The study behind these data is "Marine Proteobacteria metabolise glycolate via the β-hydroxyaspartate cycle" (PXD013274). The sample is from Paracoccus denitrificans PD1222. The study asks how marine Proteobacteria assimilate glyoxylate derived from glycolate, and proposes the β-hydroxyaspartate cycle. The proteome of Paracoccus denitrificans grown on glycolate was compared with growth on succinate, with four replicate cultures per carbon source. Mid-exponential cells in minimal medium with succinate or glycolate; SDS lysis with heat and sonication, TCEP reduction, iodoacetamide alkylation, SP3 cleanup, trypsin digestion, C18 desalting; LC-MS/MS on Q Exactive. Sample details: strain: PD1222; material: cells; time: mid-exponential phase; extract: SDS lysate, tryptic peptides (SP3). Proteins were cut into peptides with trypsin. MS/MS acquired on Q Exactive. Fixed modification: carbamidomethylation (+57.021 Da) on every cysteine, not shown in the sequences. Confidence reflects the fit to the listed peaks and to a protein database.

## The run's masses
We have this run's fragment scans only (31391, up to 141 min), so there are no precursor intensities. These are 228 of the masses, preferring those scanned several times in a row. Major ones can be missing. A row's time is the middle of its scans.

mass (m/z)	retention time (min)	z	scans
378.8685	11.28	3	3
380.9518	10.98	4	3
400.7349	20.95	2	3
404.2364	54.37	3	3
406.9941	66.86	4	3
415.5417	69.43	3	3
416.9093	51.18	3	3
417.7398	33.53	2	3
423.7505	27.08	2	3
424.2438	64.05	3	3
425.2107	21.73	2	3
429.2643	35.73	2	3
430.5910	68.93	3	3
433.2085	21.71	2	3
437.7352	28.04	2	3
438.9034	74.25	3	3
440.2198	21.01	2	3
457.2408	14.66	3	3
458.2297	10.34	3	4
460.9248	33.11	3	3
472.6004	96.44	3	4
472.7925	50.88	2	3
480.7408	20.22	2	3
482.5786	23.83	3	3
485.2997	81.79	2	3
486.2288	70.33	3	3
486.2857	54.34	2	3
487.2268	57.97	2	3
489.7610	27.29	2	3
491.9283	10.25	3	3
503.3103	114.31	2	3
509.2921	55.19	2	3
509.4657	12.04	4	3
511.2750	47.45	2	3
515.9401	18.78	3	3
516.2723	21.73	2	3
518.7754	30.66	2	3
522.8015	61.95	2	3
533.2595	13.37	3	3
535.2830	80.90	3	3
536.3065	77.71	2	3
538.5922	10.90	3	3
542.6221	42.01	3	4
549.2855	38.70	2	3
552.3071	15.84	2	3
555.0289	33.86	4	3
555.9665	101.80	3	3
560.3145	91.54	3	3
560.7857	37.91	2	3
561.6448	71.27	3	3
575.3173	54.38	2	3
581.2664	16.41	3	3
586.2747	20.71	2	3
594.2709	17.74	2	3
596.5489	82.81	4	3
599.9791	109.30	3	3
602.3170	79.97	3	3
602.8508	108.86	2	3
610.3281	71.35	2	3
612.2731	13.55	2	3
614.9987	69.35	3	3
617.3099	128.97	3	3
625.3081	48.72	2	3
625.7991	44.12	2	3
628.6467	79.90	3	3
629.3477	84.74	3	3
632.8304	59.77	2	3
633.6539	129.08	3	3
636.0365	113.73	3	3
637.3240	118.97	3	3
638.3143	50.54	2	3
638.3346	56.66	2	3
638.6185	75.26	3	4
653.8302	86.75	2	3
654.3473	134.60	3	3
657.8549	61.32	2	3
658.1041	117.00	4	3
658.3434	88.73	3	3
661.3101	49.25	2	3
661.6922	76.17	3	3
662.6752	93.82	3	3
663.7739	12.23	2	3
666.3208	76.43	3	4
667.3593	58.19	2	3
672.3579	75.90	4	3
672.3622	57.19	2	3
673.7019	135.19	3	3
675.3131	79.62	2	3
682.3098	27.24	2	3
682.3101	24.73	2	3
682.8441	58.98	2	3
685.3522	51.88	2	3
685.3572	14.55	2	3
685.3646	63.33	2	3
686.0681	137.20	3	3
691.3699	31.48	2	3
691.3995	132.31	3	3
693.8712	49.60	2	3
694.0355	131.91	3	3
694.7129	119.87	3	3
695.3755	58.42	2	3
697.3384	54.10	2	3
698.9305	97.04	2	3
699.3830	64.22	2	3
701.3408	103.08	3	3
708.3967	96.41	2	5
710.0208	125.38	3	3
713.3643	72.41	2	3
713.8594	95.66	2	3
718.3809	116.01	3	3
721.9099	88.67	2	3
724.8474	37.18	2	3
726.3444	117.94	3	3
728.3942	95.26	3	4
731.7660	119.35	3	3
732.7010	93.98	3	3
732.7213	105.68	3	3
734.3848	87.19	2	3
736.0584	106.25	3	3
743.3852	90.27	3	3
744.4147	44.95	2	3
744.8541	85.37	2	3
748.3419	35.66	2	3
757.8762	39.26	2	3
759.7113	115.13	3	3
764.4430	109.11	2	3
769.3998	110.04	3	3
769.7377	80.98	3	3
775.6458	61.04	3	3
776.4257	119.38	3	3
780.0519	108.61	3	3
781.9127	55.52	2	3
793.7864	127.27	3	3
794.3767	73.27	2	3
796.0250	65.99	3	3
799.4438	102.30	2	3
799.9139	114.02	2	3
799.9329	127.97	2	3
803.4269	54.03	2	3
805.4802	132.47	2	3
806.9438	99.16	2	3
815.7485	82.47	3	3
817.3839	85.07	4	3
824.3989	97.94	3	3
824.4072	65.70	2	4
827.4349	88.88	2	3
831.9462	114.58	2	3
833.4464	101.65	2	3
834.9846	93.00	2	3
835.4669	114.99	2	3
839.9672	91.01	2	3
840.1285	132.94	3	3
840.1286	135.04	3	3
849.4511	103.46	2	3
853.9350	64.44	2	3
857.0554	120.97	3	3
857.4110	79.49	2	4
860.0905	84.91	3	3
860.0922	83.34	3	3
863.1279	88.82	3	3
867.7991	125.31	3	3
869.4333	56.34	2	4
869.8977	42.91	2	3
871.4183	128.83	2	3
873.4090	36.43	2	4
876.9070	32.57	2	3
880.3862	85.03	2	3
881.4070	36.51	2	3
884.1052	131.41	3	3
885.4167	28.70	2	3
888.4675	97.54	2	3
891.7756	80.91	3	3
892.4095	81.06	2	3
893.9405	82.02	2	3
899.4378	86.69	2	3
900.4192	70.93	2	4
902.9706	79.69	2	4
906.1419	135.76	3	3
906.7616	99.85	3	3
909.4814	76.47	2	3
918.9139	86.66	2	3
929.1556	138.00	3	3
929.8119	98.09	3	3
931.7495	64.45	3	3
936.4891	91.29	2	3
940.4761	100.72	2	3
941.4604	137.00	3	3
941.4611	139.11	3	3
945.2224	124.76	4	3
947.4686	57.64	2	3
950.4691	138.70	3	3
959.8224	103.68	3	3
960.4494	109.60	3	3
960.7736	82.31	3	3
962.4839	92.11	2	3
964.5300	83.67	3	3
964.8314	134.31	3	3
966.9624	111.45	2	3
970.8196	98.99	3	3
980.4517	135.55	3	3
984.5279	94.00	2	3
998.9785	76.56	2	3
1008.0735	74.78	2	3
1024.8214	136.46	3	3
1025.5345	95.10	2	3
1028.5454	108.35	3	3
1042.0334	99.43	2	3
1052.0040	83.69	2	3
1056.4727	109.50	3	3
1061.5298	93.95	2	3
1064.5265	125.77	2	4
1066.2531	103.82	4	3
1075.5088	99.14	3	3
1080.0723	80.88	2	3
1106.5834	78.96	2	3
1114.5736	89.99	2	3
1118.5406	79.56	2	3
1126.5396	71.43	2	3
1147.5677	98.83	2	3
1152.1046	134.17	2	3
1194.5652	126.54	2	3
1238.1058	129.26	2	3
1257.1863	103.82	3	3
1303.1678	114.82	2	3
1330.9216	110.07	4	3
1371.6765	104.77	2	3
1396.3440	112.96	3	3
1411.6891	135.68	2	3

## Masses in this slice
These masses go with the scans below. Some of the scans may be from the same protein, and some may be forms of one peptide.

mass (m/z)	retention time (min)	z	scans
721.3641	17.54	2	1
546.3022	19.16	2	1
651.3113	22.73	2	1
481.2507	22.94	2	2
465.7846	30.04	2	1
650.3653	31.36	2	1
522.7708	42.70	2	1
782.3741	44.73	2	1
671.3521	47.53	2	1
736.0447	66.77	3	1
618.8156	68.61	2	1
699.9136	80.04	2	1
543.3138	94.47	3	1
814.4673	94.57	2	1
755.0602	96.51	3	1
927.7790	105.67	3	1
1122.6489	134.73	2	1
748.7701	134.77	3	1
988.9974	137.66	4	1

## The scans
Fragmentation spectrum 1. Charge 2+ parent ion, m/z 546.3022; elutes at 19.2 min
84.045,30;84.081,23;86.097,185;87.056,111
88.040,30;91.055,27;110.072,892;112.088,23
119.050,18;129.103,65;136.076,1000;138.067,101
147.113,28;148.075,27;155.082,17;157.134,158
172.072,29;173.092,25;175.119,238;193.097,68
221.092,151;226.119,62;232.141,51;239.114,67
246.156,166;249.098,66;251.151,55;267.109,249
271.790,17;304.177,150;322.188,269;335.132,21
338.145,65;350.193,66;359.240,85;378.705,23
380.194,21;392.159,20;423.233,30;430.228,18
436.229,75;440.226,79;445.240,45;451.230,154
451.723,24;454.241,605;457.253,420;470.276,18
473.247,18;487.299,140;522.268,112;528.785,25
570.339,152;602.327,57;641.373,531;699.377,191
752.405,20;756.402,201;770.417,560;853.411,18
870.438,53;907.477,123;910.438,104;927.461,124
What each peak is:
  84.045 Imm-E-H2O
  86.097 Imm-L/I
  110.072 Imm-H
  112.088 Imm-R-NH3
  157.134 a2
  175.119 y1
  226.119 internal-PQ
  232.141 y2
  239.114 internal-HE-CO
  249.098 internal-HE-H2O
  251.151 internal-LH
  267.109 internal-HE
  304.177 b3-H2O
  322.188 b3
  338.145 internal-HEA
  380.194 internal-LHE
  423.233 a4
  440.226 y4-NH3
  445.240 y8-H2O^2
  451.230 b4
  454.241 y8^2
  457.253 y4
  522.268 b5
  570.339 y5
  641.373 y6
  752.405 y7-H2O
  770.417 y7
  907.477 y8
Sequence: ALHEALPQGR (0.99)
Further peaks fit a co-eluting peptide: YGNGPDQIAR/2 at m/z 545.77, with b2 221.092, y2 246.156, y3 359.240, b4 392.159, y4 487.299, y5 602.327, y6 699.377, y7 756.402, y8 870.438, y9 927.461

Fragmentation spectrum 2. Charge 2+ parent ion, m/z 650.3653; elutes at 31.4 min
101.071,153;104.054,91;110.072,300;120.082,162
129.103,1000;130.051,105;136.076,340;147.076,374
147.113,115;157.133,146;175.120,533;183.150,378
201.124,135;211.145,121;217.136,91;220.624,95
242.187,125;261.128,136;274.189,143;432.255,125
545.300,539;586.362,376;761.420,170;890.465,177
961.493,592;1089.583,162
What each peak is:
  175.120 y1
  183.150 a2
  201.124 internal-VT
  211.145 b2
  242.187 internal-LK
  432.255 y4
  545.300 y10^2
  761.420 y7
  890.465 y8
  961.493 y9
  1089.583 y10
Sequence: PLKAETLDGVTR (0.99)

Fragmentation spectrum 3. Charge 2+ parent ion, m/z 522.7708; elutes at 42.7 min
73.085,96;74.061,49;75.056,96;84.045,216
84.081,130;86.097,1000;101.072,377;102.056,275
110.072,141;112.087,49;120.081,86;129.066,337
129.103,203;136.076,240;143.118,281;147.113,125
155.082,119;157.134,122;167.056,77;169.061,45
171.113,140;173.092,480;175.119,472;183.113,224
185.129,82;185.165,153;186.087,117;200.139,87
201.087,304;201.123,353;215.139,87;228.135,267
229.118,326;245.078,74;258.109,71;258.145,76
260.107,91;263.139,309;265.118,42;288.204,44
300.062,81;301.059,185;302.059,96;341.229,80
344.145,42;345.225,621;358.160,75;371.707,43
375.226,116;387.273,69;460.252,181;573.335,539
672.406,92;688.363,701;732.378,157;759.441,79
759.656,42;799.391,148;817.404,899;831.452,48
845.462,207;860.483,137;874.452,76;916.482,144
What each peak is:
  84.045 Imm-E-H2O
  86.097 Imm-L/I
  101.072 a2
  102.056 Imm-E
  112.087 Imm-R-NH3
  129.066 b2
  143.118 internal-AV-CO
  171.113 internal-AV
  175.119 y1
  200.139 a3
  201.123 internal-VE-CO
  228.135 b3
  229.118 internal-VE
  245.078 internal-ED
  288.204 y2
  344.145 internal-VED
  345.225 y3
  358.160 internal-EDL
  460.252 y4
  573.335 y5
  688.363 y6
  799.391 y7-H2O
  817.404 y7
  916.482 y8
Sequence: GAVEDLDGIR (0.99)

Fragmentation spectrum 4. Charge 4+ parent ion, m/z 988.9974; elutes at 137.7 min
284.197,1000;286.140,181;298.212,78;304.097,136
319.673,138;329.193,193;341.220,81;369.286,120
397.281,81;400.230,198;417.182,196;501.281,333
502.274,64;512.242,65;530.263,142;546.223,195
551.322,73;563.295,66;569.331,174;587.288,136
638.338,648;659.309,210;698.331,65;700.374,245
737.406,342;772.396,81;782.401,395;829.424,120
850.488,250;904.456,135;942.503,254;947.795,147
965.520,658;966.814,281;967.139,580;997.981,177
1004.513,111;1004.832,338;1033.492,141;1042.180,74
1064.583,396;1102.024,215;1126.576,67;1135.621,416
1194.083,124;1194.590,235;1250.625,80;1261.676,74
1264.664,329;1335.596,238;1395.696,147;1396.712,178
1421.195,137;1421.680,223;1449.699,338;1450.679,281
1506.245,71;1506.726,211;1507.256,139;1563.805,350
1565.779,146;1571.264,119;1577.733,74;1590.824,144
What each peak is:
  284.197 b3
  286.140 internal-LGD
  298.212 internal-AIL
  304.097 internal-GDM
  319.673 y6^2
  329.193 y3
  369.286 a4
  397.281 b4
  400.230 y4
  417.182 internal-LGDM
  501.281 y5
  551.322 b6-H2O
  569.331 b6
  638.338 y6
  700.374 b7
  737.406 y7
  782.401 y15^2
  850.488 y8
  942.503 b9
  947.795 y28^3
  965.520 y9
  966.814 y29^3
  997.981 y20^2
  1033.492 y21^2
  1064.583 y10
  1102.024 y22^2
  1135.621 y11
  1194.083 y24^2
  1194.590 y24^2 M+1
  1250.625 y25^2
  1264.664 y12
  1395.696 y13
  1421.195 y28^2
  1449.699 y29^2
  1506.245 y30^2
  1563.805 y15
Sequence: VAILGDMLELGPDEIALHAGMAGDPAMEAVDLVHTAGPR (0.99)

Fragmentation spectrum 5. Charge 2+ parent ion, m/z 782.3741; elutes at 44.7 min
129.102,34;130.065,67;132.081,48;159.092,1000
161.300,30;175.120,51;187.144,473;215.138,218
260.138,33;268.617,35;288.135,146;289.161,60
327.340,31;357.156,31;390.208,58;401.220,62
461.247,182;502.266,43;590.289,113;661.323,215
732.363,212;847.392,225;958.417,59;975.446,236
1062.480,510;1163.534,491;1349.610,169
What each peak is:
  159.092 Imm-W
  175.120 y1
  187.144 a2
  215.138 b2
  260.138 internal-WT-CO
  288.135 internal-WT
  289.161 y3
  390.208 y4
  401.220 b3
  461.247 y5
  502.266 b4
  590.289 y6
  661.323 y7
  732.363 y8
  847.392 y9
  958.417 y10-NH3
  975.446 y10
  1062.480 y11
  1163.534 y12
  1349.610 y13
Sequence: TLWTSQDAAEATGGR (0.99)

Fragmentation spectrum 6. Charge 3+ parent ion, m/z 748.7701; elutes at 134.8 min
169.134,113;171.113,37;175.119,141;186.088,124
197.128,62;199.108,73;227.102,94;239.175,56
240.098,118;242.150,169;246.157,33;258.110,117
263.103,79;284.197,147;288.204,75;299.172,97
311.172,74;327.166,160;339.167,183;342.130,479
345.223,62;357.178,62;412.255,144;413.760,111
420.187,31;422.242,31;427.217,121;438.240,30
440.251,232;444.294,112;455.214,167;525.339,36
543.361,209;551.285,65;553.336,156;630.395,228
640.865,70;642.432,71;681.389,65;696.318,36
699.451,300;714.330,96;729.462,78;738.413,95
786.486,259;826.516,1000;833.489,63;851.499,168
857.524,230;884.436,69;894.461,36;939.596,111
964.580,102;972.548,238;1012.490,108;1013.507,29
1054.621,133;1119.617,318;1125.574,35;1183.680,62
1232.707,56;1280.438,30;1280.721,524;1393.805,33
What each peak is:
  169.134 internal-PV-CO
  171.113 b2
  175.119 y1
  197.128 internal-PV
  199.108 internal-PE-CO
  227.102 internal-PE
  242.150 internal-IQ
  284.197 b3
  288.204 y2
  327.166 internal-PGTA
  342.130 internal-PED
  412.255 b4
  413.760 y7^2
  440.251 internal-PGTAI
  455.214 internal-IPED
  553.336 internal-PGTAII
  630.395 y5
  640.865 y11^2
  729.462 y6
  738.413 b8
  826.516 y7
  833.489 b9-H2O
  851.499 b9
  939.596 y8
  964.580 b10
  972.548 y18-NH3^2
  1054.621 y9
  1183.680 y10
  1280.721 y11
  1393.805 y12
Sequence: GLIQPGTAIIPEDLPVTQLLR (0.99)
Further peaks fit a co-eluting peptide: EQVVEELGQIFDASGVVVVAR/3 at m/z 748.73, with y2 246.157, b2 258.110, y3 345.223, b3 357.178, y4 444.294, y5 543.361, y6 642.432, y7 699.451, b6 714.330, y8 786.486, y9 857.524, b8 884.436, b9 1012.490, y11 1119.617, b10 1125.574, y12 1232.707

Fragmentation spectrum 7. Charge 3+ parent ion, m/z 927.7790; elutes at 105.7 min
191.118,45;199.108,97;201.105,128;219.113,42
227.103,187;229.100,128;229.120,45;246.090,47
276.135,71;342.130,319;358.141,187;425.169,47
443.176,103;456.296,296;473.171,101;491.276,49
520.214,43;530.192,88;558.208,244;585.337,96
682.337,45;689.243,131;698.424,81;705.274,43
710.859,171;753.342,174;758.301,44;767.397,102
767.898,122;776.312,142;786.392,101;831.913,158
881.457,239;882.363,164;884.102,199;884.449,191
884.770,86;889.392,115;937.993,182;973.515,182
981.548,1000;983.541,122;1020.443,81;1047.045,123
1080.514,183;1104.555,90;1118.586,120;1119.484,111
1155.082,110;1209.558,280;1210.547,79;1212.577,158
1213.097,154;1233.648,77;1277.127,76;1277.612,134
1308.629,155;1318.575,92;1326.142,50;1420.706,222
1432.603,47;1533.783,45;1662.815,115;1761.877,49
What each peak is:
  191.118 internal-FA-CO
  199.108 internal-PE-CO
  201.105 a2
  219.113 internal-FA
  227.103 internal-PE
  229.100 b2
  229.120 internal-VE
  246.090 internal-MN
  342.130 internal-PED
  358.141 b3
  443.176 internal-PEDT
  456.296 y4
  473.171 b4
  491.276 y9^2
  558.208 internal-PEDTD
  585.337 y5
  682.337 y12^2
  689.243 b6
  698.424 y6
  705.274 internal-PEDTDF
  710.859 y13^2
  767.397 y14^2
  767.898 y14^2 M+1
  831.913 y15^2
  881.457 y16^2
  884.102 y24^3
  937.993 y17^2
  973.515 y18^2
  981.548 y9
  1020.443 b9
  1047.045 y19^2
  1104.555 y20^2
  1118.586 y10
  1119.484 b10
  1155.082 y21^2
  1212.577 y22^2
  1277.127 y23^2
  1420.706 y13
  1533.783 y14
  1662.815 y15
  1761.877 y16
Sequence: MPEDTDFAIVEIGMNHPGEIEPLAR (0.99)

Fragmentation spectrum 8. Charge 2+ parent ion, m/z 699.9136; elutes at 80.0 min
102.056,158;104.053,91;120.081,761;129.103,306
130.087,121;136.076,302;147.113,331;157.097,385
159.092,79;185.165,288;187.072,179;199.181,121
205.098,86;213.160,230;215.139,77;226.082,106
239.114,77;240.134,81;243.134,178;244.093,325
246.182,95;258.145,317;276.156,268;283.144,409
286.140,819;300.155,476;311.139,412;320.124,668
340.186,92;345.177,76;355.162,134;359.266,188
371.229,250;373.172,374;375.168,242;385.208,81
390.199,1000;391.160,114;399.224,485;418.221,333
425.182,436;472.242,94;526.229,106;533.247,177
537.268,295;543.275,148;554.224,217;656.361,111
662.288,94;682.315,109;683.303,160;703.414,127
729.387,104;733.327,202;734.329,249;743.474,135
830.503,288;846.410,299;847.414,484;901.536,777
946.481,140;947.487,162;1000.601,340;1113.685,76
What each peak is:
  102.056 Imm-E
  129.103 a2
  130.087 y1-NH3
  147.113 y1
  157.097 b2
  246.182 y2
  258.145 a3
  286.140 b3
  300.155 internal-GEL
  359.266 y3
  371.229 a4
  373.172 internal-SGDI
  385.208 internal-GDIV
  399.224 b4
  656.361 b7
  743.474 y7
  830.503 y8
  901.536 y9
  1000.601 y10
  1113.685 y11
Sequence: VGELVASGDIVLVK (0.99)

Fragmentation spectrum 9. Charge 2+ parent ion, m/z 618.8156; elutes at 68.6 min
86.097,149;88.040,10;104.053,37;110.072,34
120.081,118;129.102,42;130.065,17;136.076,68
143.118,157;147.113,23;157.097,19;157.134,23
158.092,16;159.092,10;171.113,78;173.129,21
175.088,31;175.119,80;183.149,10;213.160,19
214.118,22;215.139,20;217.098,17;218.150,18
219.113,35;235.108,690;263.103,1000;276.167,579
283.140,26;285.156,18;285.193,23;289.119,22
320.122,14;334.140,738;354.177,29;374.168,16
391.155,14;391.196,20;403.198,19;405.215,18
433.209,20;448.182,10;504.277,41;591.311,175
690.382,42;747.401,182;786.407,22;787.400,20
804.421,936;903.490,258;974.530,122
What each peak is:
  86.097 Imm-L/I
  88.040 a1
  120.081 Imm-F
  129.102 internal-VG-CO
  143.118 internal-AV-CO
  157.097 internal-VG
  158.092 y1-NH3
  171.113 internal-AV
  175.119 y1
  214.118 internal-VGG
  219.113 internal-FA
  235.108 a2
  263.103 b2
  276.167 y2
  285.156 internal-AVGG
  334.140 b3
  374.168 y3-NH3
  391.196 y3
  405.215 a4
  433.209 b4
  504.277 y4
  591.311 y5
  690.382 y6
  747.401 y7
  786.407 y8-H2O
  787.400 y8-NH3
  804.421 y8
  903.490 y9
  974.530 y10
Sequence: DFAVGGVSIDTR (0.99)

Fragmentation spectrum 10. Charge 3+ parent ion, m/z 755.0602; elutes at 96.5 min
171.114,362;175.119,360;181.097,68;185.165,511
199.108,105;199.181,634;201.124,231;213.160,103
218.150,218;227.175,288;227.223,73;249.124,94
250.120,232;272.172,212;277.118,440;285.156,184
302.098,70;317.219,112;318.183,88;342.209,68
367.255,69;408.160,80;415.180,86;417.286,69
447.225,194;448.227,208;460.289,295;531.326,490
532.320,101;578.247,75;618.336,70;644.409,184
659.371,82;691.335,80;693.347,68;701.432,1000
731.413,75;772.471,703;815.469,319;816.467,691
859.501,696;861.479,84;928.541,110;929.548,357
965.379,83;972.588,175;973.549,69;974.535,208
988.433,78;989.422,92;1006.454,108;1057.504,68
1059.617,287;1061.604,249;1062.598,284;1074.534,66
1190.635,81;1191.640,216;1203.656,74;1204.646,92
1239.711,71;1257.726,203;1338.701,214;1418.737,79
What each peak is:
  171.114 internal-GL
  175.119 y1
  181.097 internal-PT-H2O
  199.108 internal-PT
  199.181 a2
  201.124 internal-SL
  227.175 b2
  302.098 internal-DDA
  342.209 y3-NH3
  415.180 internal-IDDA
  460.289 y4
  531.326 y5
  644.409 y6
  691.335 b6
  701.432 y7
  772.471 y8
  859.501 y9
  972.588 y10
  988.433 b9-H2O
  989.422 b9-NH3
  1006.454 b9
  1059.617 y11
  1239.711 y13-H2O
  1257.726 y13
Sequence: LIDDAYNSNPTSLSAGLATLAR (0.99)

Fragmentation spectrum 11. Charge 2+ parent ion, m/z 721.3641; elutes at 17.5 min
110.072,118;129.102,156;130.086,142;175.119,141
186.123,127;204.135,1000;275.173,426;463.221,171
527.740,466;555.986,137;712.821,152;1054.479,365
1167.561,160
What each peak is:
  110.072 Imm-H
  129.102 y1-H2O
  130.086 y1-NH3
  186.123 y2-H2O
  204.135 y2
  275.173 y3
  463.221 b9^2
  527.740 b10^2
  1054.479 b10
  1167.561 b11
Sequence: RGMHAETAAELAGK (0.90)

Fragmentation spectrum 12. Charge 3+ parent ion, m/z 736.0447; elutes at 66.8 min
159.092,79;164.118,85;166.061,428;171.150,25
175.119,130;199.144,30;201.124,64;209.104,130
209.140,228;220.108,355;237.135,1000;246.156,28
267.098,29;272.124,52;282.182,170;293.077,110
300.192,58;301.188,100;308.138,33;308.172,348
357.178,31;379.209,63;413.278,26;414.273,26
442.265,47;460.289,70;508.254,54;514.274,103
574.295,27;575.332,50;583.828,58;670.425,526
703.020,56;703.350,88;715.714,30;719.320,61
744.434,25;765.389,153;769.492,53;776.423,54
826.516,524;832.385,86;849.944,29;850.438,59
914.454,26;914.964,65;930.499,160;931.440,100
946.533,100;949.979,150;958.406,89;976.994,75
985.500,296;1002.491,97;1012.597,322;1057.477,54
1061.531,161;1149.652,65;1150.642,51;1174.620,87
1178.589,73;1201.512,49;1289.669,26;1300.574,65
What each peak is:
  159.092 Imm-W
  175.119 y1
  209.104 internal-HA
  209.140 a2
  237.135 b2
  246.156 y2
  272.124 internal-AAE
  308.172 b3
  379.209 b4
  460.289 y4
  508.254 b5
  575.332 y10^2
  670.425 y6
  703.020 y19^3
  703.350 y19^3 M+1
  719.320 b13^2
  769.492 y7
  826.516 y8
  849.944 y15^2
  914.454 y16^2
  949.979 y17^2
  976.994 y18-NH3^2
  985.500 y18^2
  1012.597 y9
  1057.477 b10
  1149.652 y10
Sequence: VHAAEASYNNHWGVPLTLAR (0.99)

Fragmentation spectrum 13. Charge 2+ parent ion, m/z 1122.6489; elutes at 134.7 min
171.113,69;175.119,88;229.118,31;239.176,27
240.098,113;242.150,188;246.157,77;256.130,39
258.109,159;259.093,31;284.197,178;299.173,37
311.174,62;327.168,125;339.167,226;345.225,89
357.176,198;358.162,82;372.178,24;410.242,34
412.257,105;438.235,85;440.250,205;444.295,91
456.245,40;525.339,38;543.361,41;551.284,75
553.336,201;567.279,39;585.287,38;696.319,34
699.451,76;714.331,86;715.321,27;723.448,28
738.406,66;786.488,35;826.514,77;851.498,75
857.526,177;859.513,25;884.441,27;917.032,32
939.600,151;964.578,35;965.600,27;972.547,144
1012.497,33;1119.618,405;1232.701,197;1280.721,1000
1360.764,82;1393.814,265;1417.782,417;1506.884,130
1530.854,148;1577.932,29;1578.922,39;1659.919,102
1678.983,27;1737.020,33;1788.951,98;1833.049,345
Same neutral mass as scan 6, in a different charge state and at about the same time. The peaks in common include that scan's b8, b9, b10, y1, y7, y8, y11 and y12.
What each peak is:
  171.113 b2
  175.119 y1
  256.130 internal-PGT
  284.197 b3
  327.168 internal-PGTA
  358.162 internal-EDL
  412.257 b4
  440.250 internal-PGTAI
  553.336 internal-PGTAII
  738.406 b8
  826.514 y7
  851.498 b9
  917.032 y17^2
  939.600 y8
  964.578 b10
  972.547 y18-NH3^2
  1280.721 y11
  1393.814 y12
  1506.884 y13
  1577.932 y14
  1578.922 y14 M+1
  1678.983 y15
  1833.049 y17
Sequence: GLIQPGTAIIPEDLPVTQLLR (0.99)
Further peaks fit a co-eluting peptide: EQVVEELGQIFDASGVVVVAR/2 at m/z 1122.60, with y2 246.157, b2 258.109, y3 345.225, b3 357.176, y4 444.295, b4 456.245, y5 543.361, b5 585.287, y7 699.451, b6 714.331, y8 786.488, y9 857.526, b8 884.441, b9 1012.497, y11 1119.618, y12 1232.701, y13 1360.764, y14 1417.782, y16 1659.919, y17 1788.951

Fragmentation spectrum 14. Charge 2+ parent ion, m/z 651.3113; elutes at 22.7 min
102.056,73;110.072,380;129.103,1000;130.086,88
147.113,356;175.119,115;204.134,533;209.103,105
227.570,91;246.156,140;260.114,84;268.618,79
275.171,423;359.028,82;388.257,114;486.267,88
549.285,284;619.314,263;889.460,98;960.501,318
What each peak is:
  102.056 Imm-E
  110.072 Imm-H
  129.103 y1-H2O
  130.086 y1-NH3
  147.113 y1
  204.134 y2
  209.103 internal-HA
  275.171 y3
  388.257 y4
  549.285 y11^2
  619.314 parent-CH4SO^2
  889.460 y9
  960.501 y10
Sequence: GM[+15.9949]HAETAAELAGK (0.99)

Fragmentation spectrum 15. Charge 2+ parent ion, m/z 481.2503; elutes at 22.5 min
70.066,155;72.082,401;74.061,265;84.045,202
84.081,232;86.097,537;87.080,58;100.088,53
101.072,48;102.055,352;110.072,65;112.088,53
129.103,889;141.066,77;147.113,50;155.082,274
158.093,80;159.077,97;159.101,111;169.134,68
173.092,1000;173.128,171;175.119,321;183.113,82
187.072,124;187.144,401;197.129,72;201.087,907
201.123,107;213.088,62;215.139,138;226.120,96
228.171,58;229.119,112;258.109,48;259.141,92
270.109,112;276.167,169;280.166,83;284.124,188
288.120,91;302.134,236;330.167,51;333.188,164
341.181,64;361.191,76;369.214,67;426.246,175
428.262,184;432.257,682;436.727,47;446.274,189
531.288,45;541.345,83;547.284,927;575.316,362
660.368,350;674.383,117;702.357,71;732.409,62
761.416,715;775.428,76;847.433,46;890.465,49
Against scan 2, the neutral mass is about 338.23 Da lighter. Recurring here: scan 2's y1, y4, y7 and y8.
What each peak is:
  72.082 Imm-V
  74.061 Imm-T
  84.045 Imm-E-H2O
  86.097 Imm-L/I
  102.055 Imm-E
  112.088 Imm-R-NH3
  158.093 y1-NH3
  173.092 a2
  173.128 internal-VT-CO
  175.119 y1
  183.113 internal-VT-H2O
  187.144 internal-TL-CO
  197.129 internal-TL-H2O
  201.087 b2
  201.123 internal-VT
  215.139 internal-TL
  229.119 internal-LD
  259.141 y2-NH3
  276.167 y2
  284.124 b3-H2O
  302.134 b3
  330.167 internal-TLD
  432.257 y4
  436.727 y8-H2O^2
  547.284 y5
  660.368 y6
  761.416 y7
  890.465 y8
Sequence: AETLDGVTR (0.99)

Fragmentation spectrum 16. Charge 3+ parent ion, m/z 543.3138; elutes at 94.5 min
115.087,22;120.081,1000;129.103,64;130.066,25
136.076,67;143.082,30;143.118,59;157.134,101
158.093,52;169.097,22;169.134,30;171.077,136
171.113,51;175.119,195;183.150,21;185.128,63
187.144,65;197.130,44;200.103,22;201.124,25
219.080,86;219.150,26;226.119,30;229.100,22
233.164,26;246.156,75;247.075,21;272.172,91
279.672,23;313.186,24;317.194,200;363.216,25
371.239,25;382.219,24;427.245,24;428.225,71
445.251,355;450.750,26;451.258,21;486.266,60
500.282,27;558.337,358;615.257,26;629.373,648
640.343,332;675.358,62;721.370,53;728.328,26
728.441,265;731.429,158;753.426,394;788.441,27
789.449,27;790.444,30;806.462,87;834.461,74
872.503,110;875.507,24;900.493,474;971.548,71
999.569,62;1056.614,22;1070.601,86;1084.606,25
What each peak is:
  115.087 internal-AA-CO
  120.081 Imm-F
  143.082 internal-AA
  143.118 internal-VA-CO
  157.134 internal-AL-CO
  158.093 y1-NH3
  171.113 internal-VA
  175.119 y1
  185.128 internal-AL
  187.144 a2
  197.130 b2-H2O
  200.103 internal-QA
  246.156 y2
  279.672 y5^2
  313.186 internal-ALQ
  317.194 y3
  371.239 b3
  427.245 y4-H2O
  428.225 y4-NH3
  445.251 y4
  450.750 b8^2
  500.282 b9^2
  558.337 y5
  629.373 y6
  640.343 b6
  728.441 y7
  753.426 b7
  872.503 a8
  875.507 y8
  900.493 b8
  999.569 b9
  1070.601 b10
Sequence: TIRPGDLFVALQAAR (0.99)

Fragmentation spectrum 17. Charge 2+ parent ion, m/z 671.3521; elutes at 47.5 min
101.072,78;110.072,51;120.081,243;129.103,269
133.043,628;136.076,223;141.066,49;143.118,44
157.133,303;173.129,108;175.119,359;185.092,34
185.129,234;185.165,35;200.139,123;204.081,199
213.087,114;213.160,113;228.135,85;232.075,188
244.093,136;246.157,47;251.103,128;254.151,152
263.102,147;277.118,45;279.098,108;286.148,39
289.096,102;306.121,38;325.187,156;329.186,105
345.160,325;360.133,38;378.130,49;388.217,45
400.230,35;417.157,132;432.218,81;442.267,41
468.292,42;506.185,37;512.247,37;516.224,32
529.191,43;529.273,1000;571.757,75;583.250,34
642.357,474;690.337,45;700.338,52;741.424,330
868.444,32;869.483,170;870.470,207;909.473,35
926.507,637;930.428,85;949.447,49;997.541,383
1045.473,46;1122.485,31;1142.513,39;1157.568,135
What each peak is:
  101.072 Imm-Q
  133.043 Imm-C(cam)
  157.133 a2
  175.119 y1
  185.129 b2
  185.165 internal-VL-CO
  200.139 internal-QV-CO
  204.081 internal-CA-CO
  213.160 internal-VL
  228.135 internal-QV
  232.075 internal-CA
  286.148 y2-H2O
  289.096 internal-CAG
  345.160 b3
  417.157 internal-CAGQ
  432.218 y4
  512.247 y5-NH3
  529.273 y5
  642.357 y6
  700.338 b7
  741.424 y7
  869.483 y8
  909.473 y9-NH3
  926.507 y9
  997.541 y10
  1157.568 y11
Sequence: ALCAGQVLPGAER (0.99)

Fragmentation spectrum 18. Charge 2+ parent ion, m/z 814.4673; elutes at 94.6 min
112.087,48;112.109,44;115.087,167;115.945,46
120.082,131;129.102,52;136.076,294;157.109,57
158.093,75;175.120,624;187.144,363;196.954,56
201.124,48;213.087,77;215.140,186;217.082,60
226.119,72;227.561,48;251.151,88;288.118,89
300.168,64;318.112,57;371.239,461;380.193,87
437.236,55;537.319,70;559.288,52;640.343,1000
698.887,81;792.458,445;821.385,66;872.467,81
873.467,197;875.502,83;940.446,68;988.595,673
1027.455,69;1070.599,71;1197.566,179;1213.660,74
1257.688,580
Same neutral mass as scan 16, at another charge and at about the same time. Shared peaks include scan 16's b3, b6, b10, y1 and y8.
What each peak is:
  112.087 Imm-R-NH3
  120.082 Imm-F
  157.109 y1-H2O
  158.093 y1-NH3
  175.120 y1
  187.144 a2
  215.140 b2
  300.168 y3-NH3
  371.239 b3
  640.343 b6
  698.887 y13-NH3^2
  875.502 y8
  988.595 y9
  1070.599 b10
  1257.688 y12
Sequence: TIRPGDLFVALQAAR (0.90)

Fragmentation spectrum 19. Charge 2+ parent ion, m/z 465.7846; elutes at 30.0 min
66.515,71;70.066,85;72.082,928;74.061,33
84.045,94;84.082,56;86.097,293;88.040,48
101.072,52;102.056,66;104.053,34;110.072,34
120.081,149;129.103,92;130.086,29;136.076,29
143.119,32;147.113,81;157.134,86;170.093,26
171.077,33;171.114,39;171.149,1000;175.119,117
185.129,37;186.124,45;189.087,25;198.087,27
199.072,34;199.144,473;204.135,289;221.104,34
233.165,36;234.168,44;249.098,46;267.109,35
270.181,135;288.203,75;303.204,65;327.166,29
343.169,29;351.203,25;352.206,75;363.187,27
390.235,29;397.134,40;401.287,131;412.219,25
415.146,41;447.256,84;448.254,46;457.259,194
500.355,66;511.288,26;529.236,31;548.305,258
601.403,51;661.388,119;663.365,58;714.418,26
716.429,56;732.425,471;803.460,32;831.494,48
What each peak is:
  72.082 Imm-V
  74.061 Imm-T
  84.082 Imm-K-NH3
  86.097 Imm-L/I
  129.103 y1-H2O
  130.086 y1-NH3
  143.119 internal-VA-CO
  147.113 y1
  157.134 internal-AI-CO
  171.114 internal-VA
  171.149 a2
  185.129 internal-AI
  186.124 y2-H2O
  199.144 b2
  204.135 y2
  270.181 b3
  303.204 y3
  390.235 y4
  447.256 y5
  548.305 y6
  661.388 y7
  714.418 y8-H2O
  732.425 y8
  831.494 y9
Sequence: VVAITGSVGK (0.99)
Further peaks fit a co-eluting peptide: QSDTVILR/2 at m/z 466.26, with y1 175.119, y2 288.203, y3 401.287, y4 500.355, y5 601.403, y6 716.429, y7 803.460

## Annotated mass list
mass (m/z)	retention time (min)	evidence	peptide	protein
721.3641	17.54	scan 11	RGMHAETAAELAGK	murF
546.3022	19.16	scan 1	ALHEALPQGR	murF
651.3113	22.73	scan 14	GM[+15.9949]HAETAAELAGK	murF
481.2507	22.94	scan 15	AETLDGVTR	murF
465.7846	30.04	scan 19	VVAITGSVGK	murF
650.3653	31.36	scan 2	PLKAETLDGVTR	murF
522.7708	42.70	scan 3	GAVEDLDGIR	murF
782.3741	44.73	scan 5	TLWTSQDAAEATGGR	murF
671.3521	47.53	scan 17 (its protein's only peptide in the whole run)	ALCAGQVLPGAER	Dienelactone hydrolase (A1AZR1) (rests on one peptide)
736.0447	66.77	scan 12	VHAAEASYNNHWGVPLTLAR	murF
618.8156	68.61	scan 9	DFAVGGVSIDTR	murF
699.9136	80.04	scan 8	VGELVASGDIVLVK	murF
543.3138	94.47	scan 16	TIRPGDLFVALQAAR	murF
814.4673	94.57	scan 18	TIRPGDLFVALQAAR	murF
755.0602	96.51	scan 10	LIDDAYNSNPTSLSAGLATLAR	murF
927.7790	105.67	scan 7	MPEDTDFAIVEIGMNHPGEIEPLAR	murF
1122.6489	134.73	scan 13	GLIQPGTAIIPEDLPVTQLLR	murF
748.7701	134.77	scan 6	GLIQPGTAIIPEDLPVTQLLR	murF
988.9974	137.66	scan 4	VAILGDMLELGPDEIALHAGMAGDPAMEAVDLVHTAGPR	murF

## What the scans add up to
- Scans 1, 2, 3, 4, 5, 6, 7, 8, 9, 10, 11, 12, 13, 14, 15, 16, 18 and 19: 16 peptides of UDP-N-acetylmuramoyl-tripeptide--D-alanyl-D-alanine ligase (murF, A1AZK5). These scans cover residues 2-16, 20-46, 103-112, 129-173, 209-229, 250-261, 317-348, 355-393 and 396-433 of its 461 residues.